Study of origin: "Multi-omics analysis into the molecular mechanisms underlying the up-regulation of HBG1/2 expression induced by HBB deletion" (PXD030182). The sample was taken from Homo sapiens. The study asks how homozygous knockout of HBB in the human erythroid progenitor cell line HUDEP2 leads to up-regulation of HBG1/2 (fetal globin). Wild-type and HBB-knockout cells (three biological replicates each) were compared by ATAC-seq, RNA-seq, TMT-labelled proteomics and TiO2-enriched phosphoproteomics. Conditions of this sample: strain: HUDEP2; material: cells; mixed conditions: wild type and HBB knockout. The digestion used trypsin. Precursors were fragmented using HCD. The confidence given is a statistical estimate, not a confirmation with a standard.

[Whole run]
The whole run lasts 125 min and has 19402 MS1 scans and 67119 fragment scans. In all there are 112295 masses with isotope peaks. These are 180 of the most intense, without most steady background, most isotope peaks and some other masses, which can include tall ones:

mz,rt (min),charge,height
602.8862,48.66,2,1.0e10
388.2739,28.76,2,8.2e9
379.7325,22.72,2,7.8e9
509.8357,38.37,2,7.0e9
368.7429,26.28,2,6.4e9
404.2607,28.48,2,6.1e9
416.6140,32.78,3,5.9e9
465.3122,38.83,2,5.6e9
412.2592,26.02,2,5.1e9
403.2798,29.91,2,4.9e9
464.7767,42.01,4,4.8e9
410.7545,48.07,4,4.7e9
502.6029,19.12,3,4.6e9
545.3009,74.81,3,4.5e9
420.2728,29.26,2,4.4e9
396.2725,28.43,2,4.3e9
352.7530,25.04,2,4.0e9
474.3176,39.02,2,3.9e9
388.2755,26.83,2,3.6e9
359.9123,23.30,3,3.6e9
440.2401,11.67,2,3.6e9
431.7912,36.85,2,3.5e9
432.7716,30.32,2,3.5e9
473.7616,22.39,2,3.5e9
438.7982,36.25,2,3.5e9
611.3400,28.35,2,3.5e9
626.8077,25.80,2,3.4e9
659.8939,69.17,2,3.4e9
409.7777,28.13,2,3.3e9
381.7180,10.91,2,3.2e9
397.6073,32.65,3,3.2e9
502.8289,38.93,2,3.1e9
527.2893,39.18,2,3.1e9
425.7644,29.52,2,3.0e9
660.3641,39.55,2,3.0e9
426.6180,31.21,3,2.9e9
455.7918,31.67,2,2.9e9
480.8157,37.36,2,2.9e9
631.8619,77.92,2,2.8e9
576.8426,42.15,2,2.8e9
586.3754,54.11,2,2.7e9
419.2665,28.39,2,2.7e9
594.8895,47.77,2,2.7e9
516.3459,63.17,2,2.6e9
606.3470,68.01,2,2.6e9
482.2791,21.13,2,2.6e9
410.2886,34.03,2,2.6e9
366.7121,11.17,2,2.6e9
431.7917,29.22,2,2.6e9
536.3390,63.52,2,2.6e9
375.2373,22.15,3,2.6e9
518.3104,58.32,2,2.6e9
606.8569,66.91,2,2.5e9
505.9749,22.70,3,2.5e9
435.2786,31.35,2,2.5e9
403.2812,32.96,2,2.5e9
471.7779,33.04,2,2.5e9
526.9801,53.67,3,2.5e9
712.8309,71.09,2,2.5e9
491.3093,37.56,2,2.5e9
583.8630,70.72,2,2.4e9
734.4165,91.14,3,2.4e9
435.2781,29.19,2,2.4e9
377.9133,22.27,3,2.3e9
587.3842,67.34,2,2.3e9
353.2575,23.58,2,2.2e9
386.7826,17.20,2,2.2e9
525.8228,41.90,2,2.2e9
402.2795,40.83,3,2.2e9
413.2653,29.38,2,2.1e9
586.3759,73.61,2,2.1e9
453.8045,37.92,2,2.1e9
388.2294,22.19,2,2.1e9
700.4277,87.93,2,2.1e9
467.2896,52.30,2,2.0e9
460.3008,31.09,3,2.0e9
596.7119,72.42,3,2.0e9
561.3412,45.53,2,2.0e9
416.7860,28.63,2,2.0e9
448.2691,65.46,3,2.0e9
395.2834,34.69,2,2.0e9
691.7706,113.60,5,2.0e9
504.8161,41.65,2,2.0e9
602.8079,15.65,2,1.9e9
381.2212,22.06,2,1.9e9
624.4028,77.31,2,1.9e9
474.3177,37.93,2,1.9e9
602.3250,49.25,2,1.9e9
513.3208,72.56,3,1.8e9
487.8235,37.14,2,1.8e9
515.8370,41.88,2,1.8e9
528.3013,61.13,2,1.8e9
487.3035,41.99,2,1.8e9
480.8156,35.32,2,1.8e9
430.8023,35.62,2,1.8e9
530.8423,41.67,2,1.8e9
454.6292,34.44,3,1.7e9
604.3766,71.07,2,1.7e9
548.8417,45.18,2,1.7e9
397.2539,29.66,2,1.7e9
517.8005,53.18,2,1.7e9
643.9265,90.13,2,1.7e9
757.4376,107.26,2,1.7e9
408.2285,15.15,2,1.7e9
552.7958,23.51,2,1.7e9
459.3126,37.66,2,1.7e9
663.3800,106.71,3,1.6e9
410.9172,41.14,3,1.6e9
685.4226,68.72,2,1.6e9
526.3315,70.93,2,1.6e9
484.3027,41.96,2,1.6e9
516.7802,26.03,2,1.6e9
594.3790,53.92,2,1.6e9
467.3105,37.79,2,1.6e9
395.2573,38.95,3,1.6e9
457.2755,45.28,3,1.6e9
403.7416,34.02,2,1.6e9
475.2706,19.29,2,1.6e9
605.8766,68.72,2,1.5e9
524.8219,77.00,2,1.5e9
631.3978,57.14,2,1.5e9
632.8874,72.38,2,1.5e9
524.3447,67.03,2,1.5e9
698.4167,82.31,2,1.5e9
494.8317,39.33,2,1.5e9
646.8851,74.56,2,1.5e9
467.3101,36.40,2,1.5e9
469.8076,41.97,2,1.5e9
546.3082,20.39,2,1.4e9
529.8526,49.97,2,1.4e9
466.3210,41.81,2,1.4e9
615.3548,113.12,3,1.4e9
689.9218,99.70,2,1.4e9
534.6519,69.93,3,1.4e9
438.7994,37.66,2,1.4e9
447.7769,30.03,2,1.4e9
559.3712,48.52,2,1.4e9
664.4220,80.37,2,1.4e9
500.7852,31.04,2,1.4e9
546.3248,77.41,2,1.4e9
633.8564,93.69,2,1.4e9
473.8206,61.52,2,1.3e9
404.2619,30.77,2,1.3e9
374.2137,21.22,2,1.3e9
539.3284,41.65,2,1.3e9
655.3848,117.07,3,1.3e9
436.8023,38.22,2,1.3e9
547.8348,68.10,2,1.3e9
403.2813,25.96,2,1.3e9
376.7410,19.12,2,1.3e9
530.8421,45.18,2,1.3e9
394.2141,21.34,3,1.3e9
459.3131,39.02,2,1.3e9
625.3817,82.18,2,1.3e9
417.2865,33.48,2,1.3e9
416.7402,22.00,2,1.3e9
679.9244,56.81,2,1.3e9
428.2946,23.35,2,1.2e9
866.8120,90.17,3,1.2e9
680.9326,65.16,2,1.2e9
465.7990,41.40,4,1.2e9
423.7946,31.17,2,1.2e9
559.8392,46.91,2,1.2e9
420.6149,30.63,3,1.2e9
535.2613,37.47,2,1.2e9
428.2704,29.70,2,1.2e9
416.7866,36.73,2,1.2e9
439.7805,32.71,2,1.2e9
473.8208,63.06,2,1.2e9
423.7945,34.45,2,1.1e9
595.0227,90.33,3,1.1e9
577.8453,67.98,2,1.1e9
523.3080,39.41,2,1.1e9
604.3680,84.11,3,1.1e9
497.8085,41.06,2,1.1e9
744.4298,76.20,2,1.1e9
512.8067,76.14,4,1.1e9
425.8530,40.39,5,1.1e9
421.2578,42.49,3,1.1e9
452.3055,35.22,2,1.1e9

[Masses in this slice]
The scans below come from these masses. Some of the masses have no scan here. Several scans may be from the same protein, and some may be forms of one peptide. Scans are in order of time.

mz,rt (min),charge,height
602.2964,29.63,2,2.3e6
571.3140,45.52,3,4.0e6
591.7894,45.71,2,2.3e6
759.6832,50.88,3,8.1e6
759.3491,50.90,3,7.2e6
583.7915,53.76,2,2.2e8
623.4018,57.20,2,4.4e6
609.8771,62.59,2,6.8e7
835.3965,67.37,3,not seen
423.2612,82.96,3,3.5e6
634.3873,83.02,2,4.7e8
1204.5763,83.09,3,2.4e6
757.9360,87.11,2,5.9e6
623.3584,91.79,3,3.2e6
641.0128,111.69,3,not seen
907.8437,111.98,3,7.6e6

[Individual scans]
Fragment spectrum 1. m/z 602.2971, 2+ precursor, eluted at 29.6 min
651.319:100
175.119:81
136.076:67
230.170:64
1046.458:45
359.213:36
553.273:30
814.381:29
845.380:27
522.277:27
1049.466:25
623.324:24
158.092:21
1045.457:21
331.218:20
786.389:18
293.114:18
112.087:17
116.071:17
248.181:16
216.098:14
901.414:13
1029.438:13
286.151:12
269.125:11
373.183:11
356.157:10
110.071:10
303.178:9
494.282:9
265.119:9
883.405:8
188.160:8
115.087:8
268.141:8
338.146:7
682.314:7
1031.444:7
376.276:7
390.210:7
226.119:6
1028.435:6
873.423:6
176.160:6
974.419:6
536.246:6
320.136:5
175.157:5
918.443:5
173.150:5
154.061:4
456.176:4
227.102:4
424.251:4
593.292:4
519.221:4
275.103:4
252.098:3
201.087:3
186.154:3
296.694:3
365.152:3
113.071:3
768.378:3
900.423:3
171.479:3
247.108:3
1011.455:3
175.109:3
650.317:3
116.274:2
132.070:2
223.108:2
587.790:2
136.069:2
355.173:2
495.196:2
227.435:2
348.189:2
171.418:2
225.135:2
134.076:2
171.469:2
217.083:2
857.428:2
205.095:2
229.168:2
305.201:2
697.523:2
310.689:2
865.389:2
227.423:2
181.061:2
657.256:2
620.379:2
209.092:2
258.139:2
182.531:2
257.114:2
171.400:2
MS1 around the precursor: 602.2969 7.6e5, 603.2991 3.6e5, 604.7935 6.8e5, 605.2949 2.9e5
Annotation: y1 = 175.12, y2 = 303.18, y3 = 390.21, y4 = 553.27, y5 = 682.31, y6 = 845.38, b1 = 359.21, b2 = 522.28, b3 = 651.32, b4 = 814.38, b5 = 901.41, y1-NH3 = 158.09, y2-NH3 = 286.15, y3-NH3 = 373.18, y4-NH3 = 536.25, b5-H2O = 883.41, b6-H2O = 1011.46, a1 = 331.22, a2 = 494.28, a3 = 623.32, a4 = 786.39, a5 = 873.42, prec-H2O(2+) = 593.29, internal SQ = 216.10, internal YE-CO = 265.12, internal YE-H2O = 275.10, internal YE = 293.11, internal YEY = 456.18, imm. R-NH3 = 112.09, imm. Y = 136.08, tag ion = 230.17
Leading candidate: (+229.16)-EYEYSQR
Estimated probability: 99%
Competing matches: n/a
Protein: Splicing factor, proline- and glutamine-rich (SFPQ, P23246)

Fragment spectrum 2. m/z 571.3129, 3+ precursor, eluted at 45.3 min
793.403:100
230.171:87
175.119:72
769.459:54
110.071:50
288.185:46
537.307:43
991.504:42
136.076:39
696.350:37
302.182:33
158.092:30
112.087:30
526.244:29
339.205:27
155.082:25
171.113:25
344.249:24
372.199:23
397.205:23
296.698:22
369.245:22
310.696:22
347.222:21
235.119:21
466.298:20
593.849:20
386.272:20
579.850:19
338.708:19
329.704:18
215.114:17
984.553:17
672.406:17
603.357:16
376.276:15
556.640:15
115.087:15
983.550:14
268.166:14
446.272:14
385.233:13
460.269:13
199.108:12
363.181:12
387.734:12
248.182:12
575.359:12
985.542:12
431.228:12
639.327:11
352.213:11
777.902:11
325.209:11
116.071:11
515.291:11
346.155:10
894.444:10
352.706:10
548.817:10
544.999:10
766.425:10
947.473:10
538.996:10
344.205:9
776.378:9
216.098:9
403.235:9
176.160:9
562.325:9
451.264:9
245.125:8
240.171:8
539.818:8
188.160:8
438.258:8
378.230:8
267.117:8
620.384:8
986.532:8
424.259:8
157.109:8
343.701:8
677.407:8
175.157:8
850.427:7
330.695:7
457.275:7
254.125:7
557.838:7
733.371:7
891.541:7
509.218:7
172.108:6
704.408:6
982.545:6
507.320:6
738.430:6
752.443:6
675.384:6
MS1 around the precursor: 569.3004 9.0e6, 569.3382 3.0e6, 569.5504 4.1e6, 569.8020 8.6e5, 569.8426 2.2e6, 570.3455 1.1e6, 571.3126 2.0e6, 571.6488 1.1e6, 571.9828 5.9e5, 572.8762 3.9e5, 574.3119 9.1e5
Annotation: y1 = 175.12, y3 = 363.18, y4 = 526.24, y5 = 639.33, y6 = 696.35, y7 = 793.40, y7(2+) = 397.21, y8 = 894.44, y9 = 991.50, b1 = 386.27, b3 = 620.38, b3(2+) = 310.70, b6(2+) = 460.27, b8(2+) = 537.31, b9(2+) = 593.85, b10(2+) = 675.38, y1-H2O = 157.11, y1-NH3 = 158.09, y2-NH3 = 215.11, y3-NH3 = 346.16, y4-NH3 = 509.22, y7-NH3 = 776.38, b2-NH3 = 466.30, b3-NH3 = 603.36, b3-NH3(2+) = 302.18, b4-NH3 = 704.41, b4-H2O(2+) = 352.21, b4-NH3(2+) = 352.71, b6-H2O(2+) = 451.26, internal PG = 155.08, internal GI = 171.11, internal TP = 199.11, internal PH = 235.12, internal PGI = 268.17, internal PGIY = 431.23, imm. H = 110.07, imm. R-NH3 = 112.09, imm. Y = 136.08, tag ion = 230.17
Leading candidate: (+229.16)-RPHTPTPGIYMGR
Estimated probability: 99%
Competing matches: n/a
Protein: Transformer-2 protein homolog beta (TRA2B, P62995)

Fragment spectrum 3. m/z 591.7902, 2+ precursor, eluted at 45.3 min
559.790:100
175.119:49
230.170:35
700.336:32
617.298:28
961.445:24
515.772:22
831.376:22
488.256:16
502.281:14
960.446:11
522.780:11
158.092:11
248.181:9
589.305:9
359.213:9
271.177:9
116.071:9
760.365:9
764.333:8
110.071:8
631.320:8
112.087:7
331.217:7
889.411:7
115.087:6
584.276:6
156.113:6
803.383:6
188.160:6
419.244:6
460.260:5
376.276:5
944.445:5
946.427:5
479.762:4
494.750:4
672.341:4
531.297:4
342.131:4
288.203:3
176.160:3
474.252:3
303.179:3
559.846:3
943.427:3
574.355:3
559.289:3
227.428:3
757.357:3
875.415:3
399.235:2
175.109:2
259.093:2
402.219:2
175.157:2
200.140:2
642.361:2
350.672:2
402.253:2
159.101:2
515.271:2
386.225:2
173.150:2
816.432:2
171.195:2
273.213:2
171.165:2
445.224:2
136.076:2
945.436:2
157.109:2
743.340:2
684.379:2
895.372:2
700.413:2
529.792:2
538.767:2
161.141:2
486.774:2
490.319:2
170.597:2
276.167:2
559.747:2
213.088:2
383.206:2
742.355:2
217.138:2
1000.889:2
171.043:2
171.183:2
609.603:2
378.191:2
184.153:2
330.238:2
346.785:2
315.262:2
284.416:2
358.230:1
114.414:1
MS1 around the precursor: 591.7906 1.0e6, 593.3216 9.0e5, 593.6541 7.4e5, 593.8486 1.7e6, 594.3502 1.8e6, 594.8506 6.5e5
Annotation: y1 = 175.12, y2 = 288.20, y3 = 419.24, b1 = 359.21, b2 = 488.26, b3 = 617.30, b4 = 764.33, b5 = 895.37, y1-H2O = 157.11, y1-NH3 = 158.09, y2-NH3 = 271.18, y3-NH3 = 402.22, y4-CH4SO = 502.28, y5-CH4SO = 631.32, y6-CH4SO = 760.37, b4-CH4SO = 700.34, b5-CH4SO = 831.38, a1 = 331.22, a2 = 460.26, a3 = 589.31, prec-CH4SO(2+) = 559.79, imm. R-NH3 = 112.09, tag ion = 230.17
Leading candidate: (+229.16)-EEEM(+15.99)MIR
Estimated probability: 99%
Competing matches: n/a
Protein: Splicing factor, proline- and glutamine-rich (SFPQ, P23246)

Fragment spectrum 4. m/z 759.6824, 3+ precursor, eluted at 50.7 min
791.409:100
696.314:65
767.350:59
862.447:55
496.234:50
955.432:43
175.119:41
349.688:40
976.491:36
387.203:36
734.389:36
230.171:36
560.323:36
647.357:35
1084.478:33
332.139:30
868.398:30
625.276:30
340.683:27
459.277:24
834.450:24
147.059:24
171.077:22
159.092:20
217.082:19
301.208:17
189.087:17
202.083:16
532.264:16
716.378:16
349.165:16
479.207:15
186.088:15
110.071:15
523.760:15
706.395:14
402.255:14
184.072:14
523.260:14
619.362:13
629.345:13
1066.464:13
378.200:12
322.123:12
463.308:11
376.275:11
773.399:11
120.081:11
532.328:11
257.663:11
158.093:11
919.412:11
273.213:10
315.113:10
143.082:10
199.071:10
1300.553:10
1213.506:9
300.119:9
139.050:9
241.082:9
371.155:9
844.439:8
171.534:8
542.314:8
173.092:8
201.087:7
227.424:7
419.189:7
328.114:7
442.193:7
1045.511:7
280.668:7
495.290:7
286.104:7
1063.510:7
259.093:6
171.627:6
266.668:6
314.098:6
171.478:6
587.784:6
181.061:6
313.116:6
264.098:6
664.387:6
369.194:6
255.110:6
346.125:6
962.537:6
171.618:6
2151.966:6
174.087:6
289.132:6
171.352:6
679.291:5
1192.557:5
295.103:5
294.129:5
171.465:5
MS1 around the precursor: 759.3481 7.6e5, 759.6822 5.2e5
Annotation: y1 = 175.12, y2 = 349.17, y3 = 496.23, y4 = 625.28, y5 = 696.31, y6 = 767.35, y7 = 868.40, y8 = 955.43, y9 = 1084.48, y10 = 1213.51, y11 = 1300.55, b1 = 301.21, b2 = 402.26, b3 = 459.28, b4 = 560.32, b5 = 647.36, b6 = 734.39, b7 = 791.41, b8 = 862.45, b9 = 976.49, b11 = 1192.56, y1-NH3 = 158.09, y2-NH3 = 332.14, y3-NH3 = 479.21, y5-NH3 = 679.29, y9-H2O = 1066.46, b4-H2O = 542.31, b5-H2O = 629.35, b6-H2O = 716.38, b7-H2O = 773.40, b8-H2O = 844.44, b10-H2O = 1045.51, a1 = 273.21, a4 = 532.33, a5 = 619.36, a6 = 706.40, a8 = 834.45, internal AA = 143.08, internal TS-H2O = 171.08, internal TA = 173.09, internal NS-CO = 174.09, internal NS-H2O = 184.07, internal AN = 186.09, internal TS = 189.09, internal SE-H2O = 199.07, internal AE = 201.09, internal NS = 202.08, internal SE = 217.08, internal EE-H2O = 241.08, internal EE = 259.09, internal FC[+71.0371]-CO = 294.13, internal FC[+71.0371] = 322.12, internal SEE-H2O = 328.11, internal SEE = 346.13, internal AAEF = 419.19, imm. F = 120.08, tag ion = 230.17
Leading candidate: [+229.1629]-ATGTSSGANSEESTAAEFC[+71.0371]R at M+1
Estimated probability: 90%
Competing matches: n/a
Protein: Stromal interaction molecule 1 (STIM1, Q13586)

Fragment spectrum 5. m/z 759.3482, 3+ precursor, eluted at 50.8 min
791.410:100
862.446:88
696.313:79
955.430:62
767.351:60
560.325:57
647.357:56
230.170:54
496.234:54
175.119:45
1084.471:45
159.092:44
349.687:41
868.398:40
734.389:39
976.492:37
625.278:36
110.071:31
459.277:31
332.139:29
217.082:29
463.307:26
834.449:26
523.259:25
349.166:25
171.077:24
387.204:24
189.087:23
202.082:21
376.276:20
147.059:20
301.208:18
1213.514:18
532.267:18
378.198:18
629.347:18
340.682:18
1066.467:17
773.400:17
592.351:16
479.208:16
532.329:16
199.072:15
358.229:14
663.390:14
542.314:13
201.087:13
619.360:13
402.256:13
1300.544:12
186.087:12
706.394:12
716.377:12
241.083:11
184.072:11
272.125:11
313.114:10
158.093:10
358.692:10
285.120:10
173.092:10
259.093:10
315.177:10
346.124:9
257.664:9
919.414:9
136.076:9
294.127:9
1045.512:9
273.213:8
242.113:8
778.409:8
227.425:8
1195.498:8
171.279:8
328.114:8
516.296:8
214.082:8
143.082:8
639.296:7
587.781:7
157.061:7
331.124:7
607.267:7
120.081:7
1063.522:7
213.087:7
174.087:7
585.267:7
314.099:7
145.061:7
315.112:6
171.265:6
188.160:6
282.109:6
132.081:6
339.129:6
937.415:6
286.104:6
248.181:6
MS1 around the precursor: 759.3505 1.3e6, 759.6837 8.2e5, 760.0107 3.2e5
Annotation: y1 = 175.12, y2 = 349.17, y3 = 496.23, y4 = 625.28, y5 = 696.31, y6 = 767.35, y7 = 868.40, y8 = 955.43, y9 = 1084.47, y10 = 1213.51, y10(2+) = 607.27, y11 = 1300.54, b1 = 301.21, b2 = 402.26, b3 = 459.28, b4 = 560.33, b5 = 647.36, b6 = 734.39, b7 = 791.41, b8 = 862.45, b9 = 976.49, b10 = 1063.52, y1-NH3 = 158.09, y2-NH3 = 332.14, y3-NH3 = 479.21, y8-H2O = 937.42, y9-H2O = 1066.47, y10-H2O = 1195.50, b4-H2O = 542.31, b5-H2O = 629.35, b6-H2O = 716.38, b7-H2O = 773.40, b10-H2O = 1045.51, a1 = 273.21, a4 = 532.33, a5 = 619.36, a6 = 706.39, a8 = 834.45, internal AA = 143.08, internal SG = 145.06, internal TS-H2O = 171.08, internal TA = 173.09, internal NS-CO = 174.09, internal NS-H2O = 184.07, internal AN = 186.09, internal TS = 189.09, internal SE-H2O = 199.07, internal AE = 201.09, internal NS = 202.08, internal SE = 217.08, internal EE-H2O = 241.08, internal EE = 259.09, internal AAE = 272.13, internal NSE-H2O = 313.11, internal SEE-H2O = 328.11, internal NSE = 331.12, internal SEE = 346.12, imm. F = 120.08, tag ion = 230.17
Leading candidate: [+229.1629]-ATGTSSGANSEESTAAEFC[+71.0371]R
Estimated probability: 90%
Competing matches: n/a
Protein: Stromal interaction molecule 1 (STIM1, Q13586)

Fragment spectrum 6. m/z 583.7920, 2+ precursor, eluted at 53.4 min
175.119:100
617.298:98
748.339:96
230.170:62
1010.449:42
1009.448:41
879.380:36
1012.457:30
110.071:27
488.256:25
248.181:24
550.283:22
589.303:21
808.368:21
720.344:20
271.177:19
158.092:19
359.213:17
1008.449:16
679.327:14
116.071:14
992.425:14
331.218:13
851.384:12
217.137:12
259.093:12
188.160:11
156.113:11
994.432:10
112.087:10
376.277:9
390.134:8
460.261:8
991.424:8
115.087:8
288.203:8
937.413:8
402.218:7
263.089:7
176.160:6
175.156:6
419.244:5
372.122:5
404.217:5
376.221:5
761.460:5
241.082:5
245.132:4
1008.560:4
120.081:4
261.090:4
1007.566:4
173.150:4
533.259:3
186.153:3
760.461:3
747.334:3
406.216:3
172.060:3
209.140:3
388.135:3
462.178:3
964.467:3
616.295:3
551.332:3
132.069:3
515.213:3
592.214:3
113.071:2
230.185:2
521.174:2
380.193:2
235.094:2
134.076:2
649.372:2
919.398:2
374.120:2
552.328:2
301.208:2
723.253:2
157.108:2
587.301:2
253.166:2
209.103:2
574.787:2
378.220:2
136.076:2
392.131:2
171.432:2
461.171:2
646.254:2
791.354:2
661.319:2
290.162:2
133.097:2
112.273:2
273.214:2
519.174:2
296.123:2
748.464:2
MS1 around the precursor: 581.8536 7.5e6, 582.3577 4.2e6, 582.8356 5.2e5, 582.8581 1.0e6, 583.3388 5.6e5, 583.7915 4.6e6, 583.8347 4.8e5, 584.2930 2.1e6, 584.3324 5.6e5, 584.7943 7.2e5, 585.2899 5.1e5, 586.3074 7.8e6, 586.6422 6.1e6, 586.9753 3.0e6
Compared with scan 3, this peptide measures about 16.00 Da lighter. The peaks in common include that scan's b1, b2, b3, y1, y2 and y3. Shifted by that mass: scan 3's b4 to 748.34, b5 to 879.38.
Annotation: y1 = 175.12, y2 = 288.20, y3 = 419.24, y4 = 550.28, y5 = 679.33, y6 = 808.37, b1 = 359.21, b2 = 488.26, b3 = 617.30, b4 = 748.34, b5 = 879.38, y1-H2O = 157.11, y1-NH3 = 158.09, y2-NH3 = 271.18, y3-NH3 = 402.22, y4-NH3 = 533.26, y5-H2O = 661.32, a1 = 331.22, a2 = 460.26, a3 = 589.30, a4 = 720.34, a5 = 851.38, prec-H2O(2+) = 574.79, internal MI-CO = 217.14, internal MM-CO = 235.09, internal EE-H2O = 241.08, internal MI = 245.13, internal EE = 259.09, internal EM = 261.09, internal MM = 263.09, internal EEM-H2O = 372.12, internal EMM-H2O = 374.12, internal EEM = 390.13, internal EMM = 392.13, internal EEMM = 521.17, imm. R-NH3 = 112.09, tag ion = 230.17
Leading candidate: (+229.16)-EEEMMIR
Estimated probability: 99%
Competing matches: n/a
Protein: Splicing factor, proline- and glutamine-rich (SFPQ, P23246)

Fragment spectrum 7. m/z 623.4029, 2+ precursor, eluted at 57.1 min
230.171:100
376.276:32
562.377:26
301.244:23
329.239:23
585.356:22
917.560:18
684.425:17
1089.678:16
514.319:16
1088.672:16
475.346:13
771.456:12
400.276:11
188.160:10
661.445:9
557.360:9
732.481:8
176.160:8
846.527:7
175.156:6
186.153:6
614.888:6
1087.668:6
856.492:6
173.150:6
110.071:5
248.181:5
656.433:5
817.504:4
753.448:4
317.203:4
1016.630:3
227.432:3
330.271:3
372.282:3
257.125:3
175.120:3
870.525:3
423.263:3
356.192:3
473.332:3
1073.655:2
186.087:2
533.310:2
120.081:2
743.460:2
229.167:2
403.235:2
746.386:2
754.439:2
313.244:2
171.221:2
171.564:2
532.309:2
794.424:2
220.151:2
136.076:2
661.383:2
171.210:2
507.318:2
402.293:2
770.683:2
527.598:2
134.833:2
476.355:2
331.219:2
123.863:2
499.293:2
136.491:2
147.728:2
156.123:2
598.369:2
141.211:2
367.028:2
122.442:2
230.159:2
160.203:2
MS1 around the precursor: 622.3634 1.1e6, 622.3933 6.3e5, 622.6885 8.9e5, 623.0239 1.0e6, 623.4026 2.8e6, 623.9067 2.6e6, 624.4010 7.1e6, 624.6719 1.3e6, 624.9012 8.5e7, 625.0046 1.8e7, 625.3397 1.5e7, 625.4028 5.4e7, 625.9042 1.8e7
Annotation: y1 = 376.28, y2 = 475.35, y3 = 562.38, y4 = 661.45, y5 = 732.48, y6 = 846.53, y7 = 917.56, b1 = 329.24, b2 = 400.28, b3 = 514.32, b4 = 585.36, b5 = 684.43, b6 = 771.46, b7 = 870.53, b6-H2O = 753.45, a1 = 301.24, a2 = 372.28, a4 = 557.36, a5 = 656.43, a6 = 743.46, prec-NH3(2+) = 614.89, internal AN = 186.09, internal ANA = 257.13, internal ANAV = 356.19, tag ion = 230.17
Leading candidate: (+229.16)-VANAVSVK(+229.16)
Estimated probability: 99%
Competing matches: n/a
Protein: Caspase-9 (CASP9, P55211)

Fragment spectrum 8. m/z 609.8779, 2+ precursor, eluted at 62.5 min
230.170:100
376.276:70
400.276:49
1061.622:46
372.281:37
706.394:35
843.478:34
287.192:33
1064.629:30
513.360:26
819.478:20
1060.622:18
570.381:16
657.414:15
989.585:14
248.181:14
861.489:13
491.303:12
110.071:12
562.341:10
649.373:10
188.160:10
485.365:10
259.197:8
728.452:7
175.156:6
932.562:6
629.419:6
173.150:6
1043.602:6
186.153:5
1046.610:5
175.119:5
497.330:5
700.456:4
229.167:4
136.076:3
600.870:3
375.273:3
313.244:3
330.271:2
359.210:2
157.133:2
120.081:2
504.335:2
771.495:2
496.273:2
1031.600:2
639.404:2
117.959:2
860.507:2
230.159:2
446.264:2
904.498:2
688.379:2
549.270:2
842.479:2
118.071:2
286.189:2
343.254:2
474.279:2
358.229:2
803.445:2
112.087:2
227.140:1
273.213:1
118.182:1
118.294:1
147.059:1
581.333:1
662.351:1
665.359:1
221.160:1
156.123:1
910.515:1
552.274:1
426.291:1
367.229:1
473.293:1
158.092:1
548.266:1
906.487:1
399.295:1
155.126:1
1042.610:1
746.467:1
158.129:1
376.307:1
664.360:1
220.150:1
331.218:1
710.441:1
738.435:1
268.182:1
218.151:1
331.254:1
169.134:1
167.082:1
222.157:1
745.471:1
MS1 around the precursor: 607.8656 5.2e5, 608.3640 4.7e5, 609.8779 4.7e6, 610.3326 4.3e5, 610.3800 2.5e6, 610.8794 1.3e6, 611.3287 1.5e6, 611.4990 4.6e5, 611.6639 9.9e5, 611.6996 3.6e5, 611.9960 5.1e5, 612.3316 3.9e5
Annotation: y1 = 376.28, y2 = 491.30, y3 = 562.34, y4 = 649.37, y5 = 706.39, y6 = 819.48, y7 = 932.56, b1 = 287.19, b2 = 400.28, b3 = 513.36, b4 = 570.38, b5 = 657.41, b6 = 728.45, b7 = 843.48, y2-H2O = 473.29, y2-NH3 = 474.28, y5-H2O = 688.38, b5-H2O = 639.40, b6-H2O = 710.44, a1 = 259.20, a2 = 372.28, a3 = 485.37, a5 = 629.42, a6 = 700.46, prec-H2O(2+) = 600.87, tag ion = 230.17
Leading candidate: (+229.16)-GLLGSADK(+229.16)
Estimated probability: 99%
Competing matches: n/a
Protein: FAST kinase domain-containing protein 4 (TBRG4, Q969Z0)

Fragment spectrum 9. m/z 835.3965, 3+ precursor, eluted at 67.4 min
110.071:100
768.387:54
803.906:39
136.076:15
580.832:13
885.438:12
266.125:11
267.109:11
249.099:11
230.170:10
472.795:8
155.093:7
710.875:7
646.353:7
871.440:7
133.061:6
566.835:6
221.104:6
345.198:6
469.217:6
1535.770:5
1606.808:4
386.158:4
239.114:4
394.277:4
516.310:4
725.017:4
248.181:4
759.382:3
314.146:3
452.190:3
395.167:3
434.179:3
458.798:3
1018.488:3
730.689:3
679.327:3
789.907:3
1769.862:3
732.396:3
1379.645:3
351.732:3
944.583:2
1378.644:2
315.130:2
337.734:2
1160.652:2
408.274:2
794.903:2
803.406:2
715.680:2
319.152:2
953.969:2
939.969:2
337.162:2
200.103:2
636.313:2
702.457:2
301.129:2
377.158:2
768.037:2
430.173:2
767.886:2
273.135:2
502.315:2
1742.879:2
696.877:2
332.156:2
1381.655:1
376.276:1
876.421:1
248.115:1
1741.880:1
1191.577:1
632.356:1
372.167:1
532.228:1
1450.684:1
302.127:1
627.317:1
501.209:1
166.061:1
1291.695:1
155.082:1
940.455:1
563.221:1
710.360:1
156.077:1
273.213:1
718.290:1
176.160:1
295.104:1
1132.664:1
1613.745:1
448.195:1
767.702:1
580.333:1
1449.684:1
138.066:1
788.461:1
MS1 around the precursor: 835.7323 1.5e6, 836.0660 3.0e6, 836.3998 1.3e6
Annotation: y1 = 133.06, y3 = 332.16, y4 = 469.22, b1 = 345.20, b2 = 702.46, b2(2+) = 351.73, b3(2+) = 408.27, b4 = 944.58, b4(2+) = 472.80, b5(2+) = 516.31, b6 = 1160.65, b6(2+) = 580.83, b7 = 1291.70, b7(2+) = 646.35, b8(2+) = 710.88, b9 = 1535.77, b9(2+) = 768.39, b10 = 1606.81, b10(2+) = 803.91, b11 = 1769.86, b11(2+) = 885.44, b12(2+) = 953.97, b13(2+) = 1018.49, y3-H2O = 314.15, y3-NH3 = 315.13, y4-NH3 = 452.19, y6-NH3 = 718.29, b9-H2O(2+) = 759.38, b10-H2O(2+) = 794.90, a6 = 1132.66, a11 = 1741.88, internal QA = 200.10, internal HE-CO = 239.11, internal HE-H2O = 249.10, internal HQ = 266.13, internal HE = 267.11, internal YH-CO = 273.14, internal YH = 301.13, internal HQA = 337.16, internal AYH = 372.17, internal EHQ-H2O = 377.16, internal EHQ = 395.17, internal YHE = 430.17, internal AYHE = 501.21, internal HEHQ = 532.23, imm. H = 110.07, imm. Y = 136.08, tag ion = 230.17, a11 M+1 = 1742.88
Leading candidate: (+229.16)-DK(+229.16)LESEMEDAYHEHQAN
Estimated probability: 99%
Competing matches: n/a
Protein: Splicing factor, proline- and glutamine-rich (SFPQ, P23246)

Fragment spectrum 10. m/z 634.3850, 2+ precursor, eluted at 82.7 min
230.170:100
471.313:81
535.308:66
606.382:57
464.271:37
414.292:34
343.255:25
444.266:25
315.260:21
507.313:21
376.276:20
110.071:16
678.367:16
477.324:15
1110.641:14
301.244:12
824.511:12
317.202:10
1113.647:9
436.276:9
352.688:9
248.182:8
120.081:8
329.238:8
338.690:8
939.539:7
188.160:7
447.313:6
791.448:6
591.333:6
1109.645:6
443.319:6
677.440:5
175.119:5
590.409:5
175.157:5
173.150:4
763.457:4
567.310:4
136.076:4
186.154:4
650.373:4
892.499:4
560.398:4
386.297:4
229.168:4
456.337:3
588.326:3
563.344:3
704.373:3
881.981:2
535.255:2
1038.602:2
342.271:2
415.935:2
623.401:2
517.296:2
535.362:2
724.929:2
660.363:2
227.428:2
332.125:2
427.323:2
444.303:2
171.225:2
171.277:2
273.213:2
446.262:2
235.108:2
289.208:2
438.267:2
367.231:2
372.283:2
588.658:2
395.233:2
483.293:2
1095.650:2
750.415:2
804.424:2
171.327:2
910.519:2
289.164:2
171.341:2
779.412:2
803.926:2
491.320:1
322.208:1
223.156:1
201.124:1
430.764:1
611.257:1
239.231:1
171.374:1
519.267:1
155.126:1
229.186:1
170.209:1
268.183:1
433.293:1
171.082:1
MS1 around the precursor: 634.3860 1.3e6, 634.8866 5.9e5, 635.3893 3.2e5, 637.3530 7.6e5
Annotation: y1 = 376.28, y2 = 477.32, y3 = 590.41, y4 = 677.44, y5 = 824.51, y6 = 939.54, b1 = 329.24, b2 = 444.27, b3 = 591.33, b4 = 678.37, b5 = 791.45, b6 = 892.50, b4-H2O = 660.36, a1 = 301.24, a3 = 563.34, a4 = 650.37, a5 = 763.46, imm. F = 120.08, tag ion = 230.17
Leading candidate: (+229.16)-VDFSITK(+229.16)
Estimated probability: 99%
Competing matches: n/a
Protein: Transformer-2 protein homolog beta (TRA2B, P62995)

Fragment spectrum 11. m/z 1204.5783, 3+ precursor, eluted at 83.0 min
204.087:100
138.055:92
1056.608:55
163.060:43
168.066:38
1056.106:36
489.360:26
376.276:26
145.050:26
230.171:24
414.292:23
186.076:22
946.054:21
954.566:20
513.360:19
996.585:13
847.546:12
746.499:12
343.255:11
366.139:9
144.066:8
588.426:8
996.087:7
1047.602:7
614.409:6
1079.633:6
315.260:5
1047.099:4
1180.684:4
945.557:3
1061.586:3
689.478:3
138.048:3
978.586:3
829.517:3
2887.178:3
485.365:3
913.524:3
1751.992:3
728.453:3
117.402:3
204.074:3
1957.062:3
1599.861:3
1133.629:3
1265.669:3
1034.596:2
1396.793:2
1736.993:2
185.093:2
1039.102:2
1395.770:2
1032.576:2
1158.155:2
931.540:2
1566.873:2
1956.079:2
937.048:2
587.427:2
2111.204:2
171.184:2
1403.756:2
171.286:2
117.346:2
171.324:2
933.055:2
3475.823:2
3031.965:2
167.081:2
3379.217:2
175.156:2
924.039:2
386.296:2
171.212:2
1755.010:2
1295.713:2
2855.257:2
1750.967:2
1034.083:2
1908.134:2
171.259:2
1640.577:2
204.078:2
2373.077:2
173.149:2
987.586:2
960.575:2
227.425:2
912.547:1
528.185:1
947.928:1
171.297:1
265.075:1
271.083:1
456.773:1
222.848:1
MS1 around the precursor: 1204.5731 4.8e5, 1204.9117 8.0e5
Annotation: y1 = 376.28, y2 = 489.36, y3 = 588.43, y4 = 689.48, y5 = 746.50, y6 = 847.55, y7 = 978.59, y8 = 1079.63, y9 = 1180.68, y11 = 1395.77, b1 = 343.26, b2 = 414.29, b3 = 513.36, b4 = 614.41, b5 = 728.45, b8 = 1061.59, y7-H2O = 960.58, b7-NH3 = 913.52, a1 = 315.26, a2 = 386.30, a3 = 485.37, oxonium HexNAc fragment = 138.06, oxonium HexNAc fragment = 144.07, oxonium HexNAc-2H2O = 168.07, oxonium HexNAc-H2O = 186.08, oxonium HexNAc = 204.09, oxonium HexHexNAc = 366.14, Y0(2+) = 954.57, Y1(2+) = 1056.11, Y0 = 1908.13, Y1 = 2111.20, tag ion = 230.17, Y1(2+) M+1 = 1056.61
Leading candidate: (+229.16)-LAVTN(+1702.58)TTMTGTVLK(+229.16) at M+1
Estimated probability: 90%
Competing matches: n/a
Protein: Stromal interaction molecule 1 (STIM1, Q13586)

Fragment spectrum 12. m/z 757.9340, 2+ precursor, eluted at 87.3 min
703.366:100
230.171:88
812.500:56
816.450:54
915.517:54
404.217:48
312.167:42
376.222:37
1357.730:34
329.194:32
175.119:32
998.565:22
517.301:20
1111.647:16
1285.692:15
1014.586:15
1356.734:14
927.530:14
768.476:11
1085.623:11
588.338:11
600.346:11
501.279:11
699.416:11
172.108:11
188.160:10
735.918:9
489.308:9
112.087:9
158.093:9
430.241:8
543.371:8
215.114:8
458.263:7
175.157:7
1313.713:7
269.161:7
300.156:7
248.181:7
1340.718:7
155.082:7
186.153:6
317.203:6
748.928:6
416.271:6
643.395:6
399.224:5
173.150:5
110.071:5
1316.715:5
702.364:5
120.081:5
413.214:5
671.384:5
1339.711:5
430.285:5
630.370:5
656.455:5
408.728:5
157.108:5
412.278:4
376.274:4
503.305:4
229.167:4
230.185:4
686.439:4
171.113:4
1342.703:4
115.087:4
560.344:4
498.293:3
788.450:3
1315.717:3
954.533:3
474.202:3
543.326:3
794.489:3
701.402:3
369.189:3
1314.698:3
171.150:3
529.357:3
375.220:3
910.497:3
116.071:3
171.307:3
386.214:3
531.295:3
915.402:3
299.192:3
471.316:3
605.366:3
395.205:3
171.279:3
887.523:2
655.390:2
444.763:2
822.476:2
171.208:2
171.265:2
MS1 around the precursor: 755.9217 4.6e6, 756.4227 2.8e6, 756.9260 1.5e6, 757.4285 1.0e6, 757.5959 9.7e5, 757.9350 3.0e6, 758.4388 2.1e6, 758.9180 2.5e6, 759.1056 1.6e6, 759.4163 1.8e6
Annotation: y1 = 175.12, y3 = 329.19, y4 = 430.24, y5 = 501.28, y6 = 600.35, y7 = 699.42, y8 = 812.50, y9 = 927.53, y10 = 998.57, y11 = 1111.65, b1 = 404.22, b2 = 517.30, b3 = 588.34, b4 = 703.37, b5 = 816.45, b6 = 915.52, b7 = 1014.59, b8 = 1085.62, y1-H2O = 157.11, y1-NH3 = 158.09, y2-NH3 = 215.11, y3-NH3 = 312.17, y4-NH3 = 413.21, y8-H2O = 794.49, y9-NH3 = 910.50, a1 = 376.22, a2 = 489.31, a3 = 560.34, a5 = 788.45, a6 = 887.52, prec-H2O(2+) = 748.93, internal PG = 155.08, internal VA = 171.11, internal LAD = 300.16, internal ADIV = 399.22, imm. R-NH3 = 112.09, tag ion = 230.17
Leading candidate: [+229.1629]-C[+71.0371]LADIVVATPGR
Estimated probability: 90%
Competing matches: n/a
Protein: ATP-dependent RNA helicase DDX51 (DDX51, Q8N8A6)

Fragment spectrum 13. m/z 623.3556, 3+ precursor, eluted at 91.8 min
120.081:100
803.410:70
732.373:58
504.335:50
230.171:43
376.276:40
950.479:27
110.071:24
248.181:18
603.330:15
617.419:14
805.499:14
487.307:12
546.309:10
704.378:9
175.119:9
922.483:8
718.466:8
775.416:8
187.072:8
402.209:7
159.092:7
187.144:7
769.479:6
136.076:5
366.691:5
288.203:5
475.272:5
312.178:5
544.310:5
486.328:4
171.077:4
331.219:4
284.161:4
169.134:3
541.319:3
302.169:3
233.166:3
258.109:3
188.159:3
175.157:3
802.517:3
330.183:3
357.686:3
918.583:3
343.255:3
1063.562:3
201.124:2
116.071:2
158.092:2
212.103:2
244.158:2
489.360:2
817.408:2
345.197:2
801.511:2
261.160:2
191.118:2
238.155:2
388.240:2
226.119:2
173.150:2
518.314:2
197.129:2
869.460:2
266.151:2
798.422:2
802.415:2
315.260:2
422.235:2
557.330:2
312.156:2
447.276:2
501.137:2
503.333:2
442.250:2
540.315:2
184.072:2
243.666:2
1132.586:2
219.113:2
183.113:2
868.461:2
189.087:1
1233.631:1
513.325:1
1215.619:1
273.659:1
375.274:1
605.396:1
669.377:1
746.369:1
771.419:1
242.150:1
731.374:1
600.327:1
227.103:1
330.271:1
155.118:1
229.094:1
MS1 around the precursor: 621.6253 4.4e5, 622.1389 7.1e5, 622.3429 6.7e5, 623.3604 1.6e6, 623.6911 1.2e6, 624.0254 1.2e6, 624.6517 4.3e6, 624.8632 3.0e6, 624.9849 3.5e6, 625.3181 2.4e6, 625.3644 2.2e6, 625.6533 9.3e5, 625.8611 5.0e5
Annotation: y1 = 376.28, y2 = 504.34, y3 = 617.42, y4 = 718.47, y5 = 805.50, y6 = 918.58, b1 = 331.22, b2 = 388.24, b3 = 475.27, b4 = 546.31, b5 = 603.33, b6 = 732.37, b7 = 803.41, b8 = 950.48, b9 = 1063.56, y2-H2O = 486.33, y2-NH3 = 487.31, y2-NH3(2+) = 244.16, b10-H2O = 1132.59, b11-H2O = 1233.63, a3 = 447.28, a4 = 518.31, a6 = 704.38, a7 = 775.42, a8 = 922.48, internal ST-H2O = 171.08, internal LS-H2O = 183.11, internal GE = 187.07, internal ST = 189.09, internal AF-CO = 191.12, internal LS = 201.12, internal AF = 219.11, internal FL-CO = 233.17, internal IQ = 242.15, internal AGE = 258.11, internal FL = 261.16, internal LST-H2O = 284.16, internal LST = 302.17, imm. F = 120.08, tag ion = 230.17
Leading candidate: (+229.16)-TGSAGEAFLSTIQK(+229.16)
Estimated probability: 99%
Competing matches: n/a
Protein: Isoform 2 of AP-4 complex accessory subunit Tepsin (TEPSIN, Q96N21-2)

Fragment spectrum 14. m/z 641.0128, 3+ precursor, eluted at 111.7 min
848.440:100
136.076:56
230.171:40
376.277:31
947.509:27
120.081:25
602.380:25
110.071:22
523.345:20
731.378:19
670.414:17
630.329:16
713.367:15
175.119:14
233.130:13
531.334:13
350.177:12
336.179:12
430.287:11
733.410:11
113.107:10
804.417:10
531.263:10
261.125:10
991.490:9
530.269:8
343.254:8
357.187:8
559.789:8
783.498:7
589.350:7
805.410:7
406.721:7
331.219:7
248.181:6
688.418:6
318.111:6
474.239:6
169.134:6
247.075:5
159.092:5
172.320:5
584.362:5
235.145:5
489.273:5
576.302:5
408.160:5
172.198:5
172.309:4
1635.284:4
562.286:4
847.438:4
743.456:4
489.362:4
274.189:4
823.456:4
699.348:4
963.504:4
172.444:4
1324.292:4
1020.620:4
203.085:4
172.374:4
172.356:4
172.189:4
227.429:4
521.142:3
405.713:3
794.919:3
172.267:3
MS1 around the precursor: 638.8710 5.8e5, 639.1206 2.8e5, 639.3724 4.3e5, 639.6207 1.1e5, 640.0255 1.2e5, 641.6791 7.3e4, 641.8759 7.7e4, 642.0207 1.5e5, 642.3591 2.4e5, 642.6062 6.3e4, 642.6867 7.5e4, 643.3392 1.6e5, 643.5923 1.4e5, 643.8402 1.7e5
Annotation: y1 = 376.28, y2 = 523.35, y3 = 670.41, y4 = 783.50, b2 = 474.24, b3 = 531.26, b4 = 630.33, b5 = 731.38, b7 = 991.49, b5-H2O = 713.37, a1 = 331.22, a7 = 963.50, internal PYM(+15.99) = 408.16, imm. F = 120.08, imm. Y = 136.08, tag ion = 230.17
Leading candidate: (+229.16)-EDGVTPYM(+15.99)IFFK(+229.16)
Estimated probability: 99%
Competing matches: n/a
Protein: Translationally-controlled tumor protein (TPT1, P13693)

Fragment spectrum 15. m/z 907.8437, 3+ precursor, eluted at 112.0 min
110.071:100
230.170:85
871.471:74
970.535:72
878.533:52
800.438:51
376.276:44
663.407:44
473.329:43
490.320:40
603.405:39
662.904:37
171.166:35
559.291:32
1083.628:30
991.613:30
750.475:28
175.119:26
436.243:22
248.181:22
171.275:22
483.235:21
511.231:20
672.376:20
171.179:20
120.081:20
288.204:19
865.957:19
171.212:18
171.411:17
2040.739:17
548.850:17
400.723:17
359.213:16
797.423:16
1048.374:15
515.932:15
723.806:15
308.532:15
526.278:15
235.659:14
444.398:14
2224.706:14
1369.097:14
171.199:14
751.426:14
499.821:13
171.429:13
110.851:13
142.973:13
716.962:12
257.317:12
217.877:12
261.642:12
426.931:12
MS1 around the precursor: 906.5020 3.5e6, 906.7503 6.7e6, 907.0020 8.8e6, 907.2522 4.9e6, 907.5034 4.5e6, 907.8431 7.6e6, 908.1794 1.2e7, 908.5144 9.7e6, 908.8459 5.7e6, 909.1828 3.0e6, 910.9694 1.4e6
Annotation: y1 = 376.28, y3 = 490.32, y4 = 603.41, y5 = 750.48, y6 = 878.53, y7 = 991.61, y11(2+) = 751.43, b1 = 359.21, b3 = 559.29, b4 = 672.38, b5 = 800.44, b6 = 871.47, b7 = 970.54, b8 = 1083.63, b12(2+) = 797.42, b13(2+) = 865.96, internal HPEF = 511.23, internal FHIQ = 526.28, imm. H = 110.07, imm. F = 120.08, tag ion = 230.17
Leading candidate: (+229.16)-EAELQAVLHPEFHIQFLGGK(+229.16)
Estimated probability: 99%
Competing matches: n/a
Protein: FAST kinase domain-containing protein 4 (TBRG4, Q969Z0)

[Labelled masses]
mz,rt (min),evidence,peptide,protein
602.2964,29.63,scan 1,(+229.16)-EYEYSQR,SFPQ
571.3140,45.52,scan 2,(+229.16)-RPHTPTPGIYMGR,TRA2B
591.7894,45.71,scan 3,(+229.16)-EEEM(+15.99)MIR,SFPQ
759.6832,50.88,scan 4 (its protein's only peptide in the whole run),[+229.1629]-ATGTSSGANSEESTAAEFC[+71.0371]R at M+1,STIM1 (rests on one peptide)
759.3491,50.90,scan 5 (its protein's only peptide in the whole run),[+229.1629]-ATGTSSGANSEESTAAEFC[+71.0371]R,STIM1 (rests on one peptide)
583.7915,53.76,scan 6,(+229.16)-EEEMMIR,SFPQ
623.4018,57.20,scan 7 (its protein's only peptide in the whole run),(+229.16)-VANAVSVK(+229.16),CASP9 (rests on one peptide)
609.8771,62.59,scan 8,(+229.16)-GLLGSADK(+229.16),TBRG4
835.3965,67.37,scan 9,(+229.16)-DK(+229.16)LESEMEDAYHEHQAN,SFPQ
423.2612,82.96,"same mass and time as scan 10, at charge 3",(+229.16)-VDFSITK(+229.16),TRA2B
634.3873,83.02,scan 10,(+229.16)-VDFSITK(+229.16),TRA2B
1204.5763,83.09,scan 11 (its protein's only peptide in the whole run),(+229.16)-LAVTN(+1702.58)TTMTGTVLK(+229.16) at M+1,STIM1 (rests on one peptide)
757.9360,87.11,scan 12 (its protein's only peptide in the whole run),[+229.1629]-C[+71.0371]LADIVVATPGR,DDX51 (rests on one peptide)
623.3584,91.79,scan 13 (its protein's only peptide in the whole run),(+229.16)-TGSAGEAFLSTIQK(+229.16),TEPSIN (rests on one peptide)
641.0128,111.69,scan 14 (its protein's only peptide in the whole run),(+229.16)-EDGVTPYM(+15.99)IFFK(+229.16),TPT1 (rests on one peptide)
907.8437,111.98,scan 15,(+229.16)-EAELQAVLHPEFHIQFLGGK(+229.16),TBRG4

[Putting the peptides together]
- Scans 1, 3, 6 and 9: 3 peptides of Splicing factor, proline- and glutamine-rich (SFPQ, P23246). These scans cover residues 487-493, 517-533 and 575-581 of its 707 residues.
- Scans 2 and 10: 2 peptides of Transformer-2 protein homolog beta (TRA2B, P62995). These scans cover residues 191-210 of its 288 residues.
- Scans 4, 5 and 11: 2 peptides of Stromal interaction molecule 1 (STIM1, Q13586). These scans cover residues 31-50 and 167-180 of its 685 residues.
- Scans 8 and 15: 2 peptides of FAST kinase domain-containing protein 4 (TBRG4, Q969Z0). These scans cover residues 424-443 and 502-509 of its 631 residues.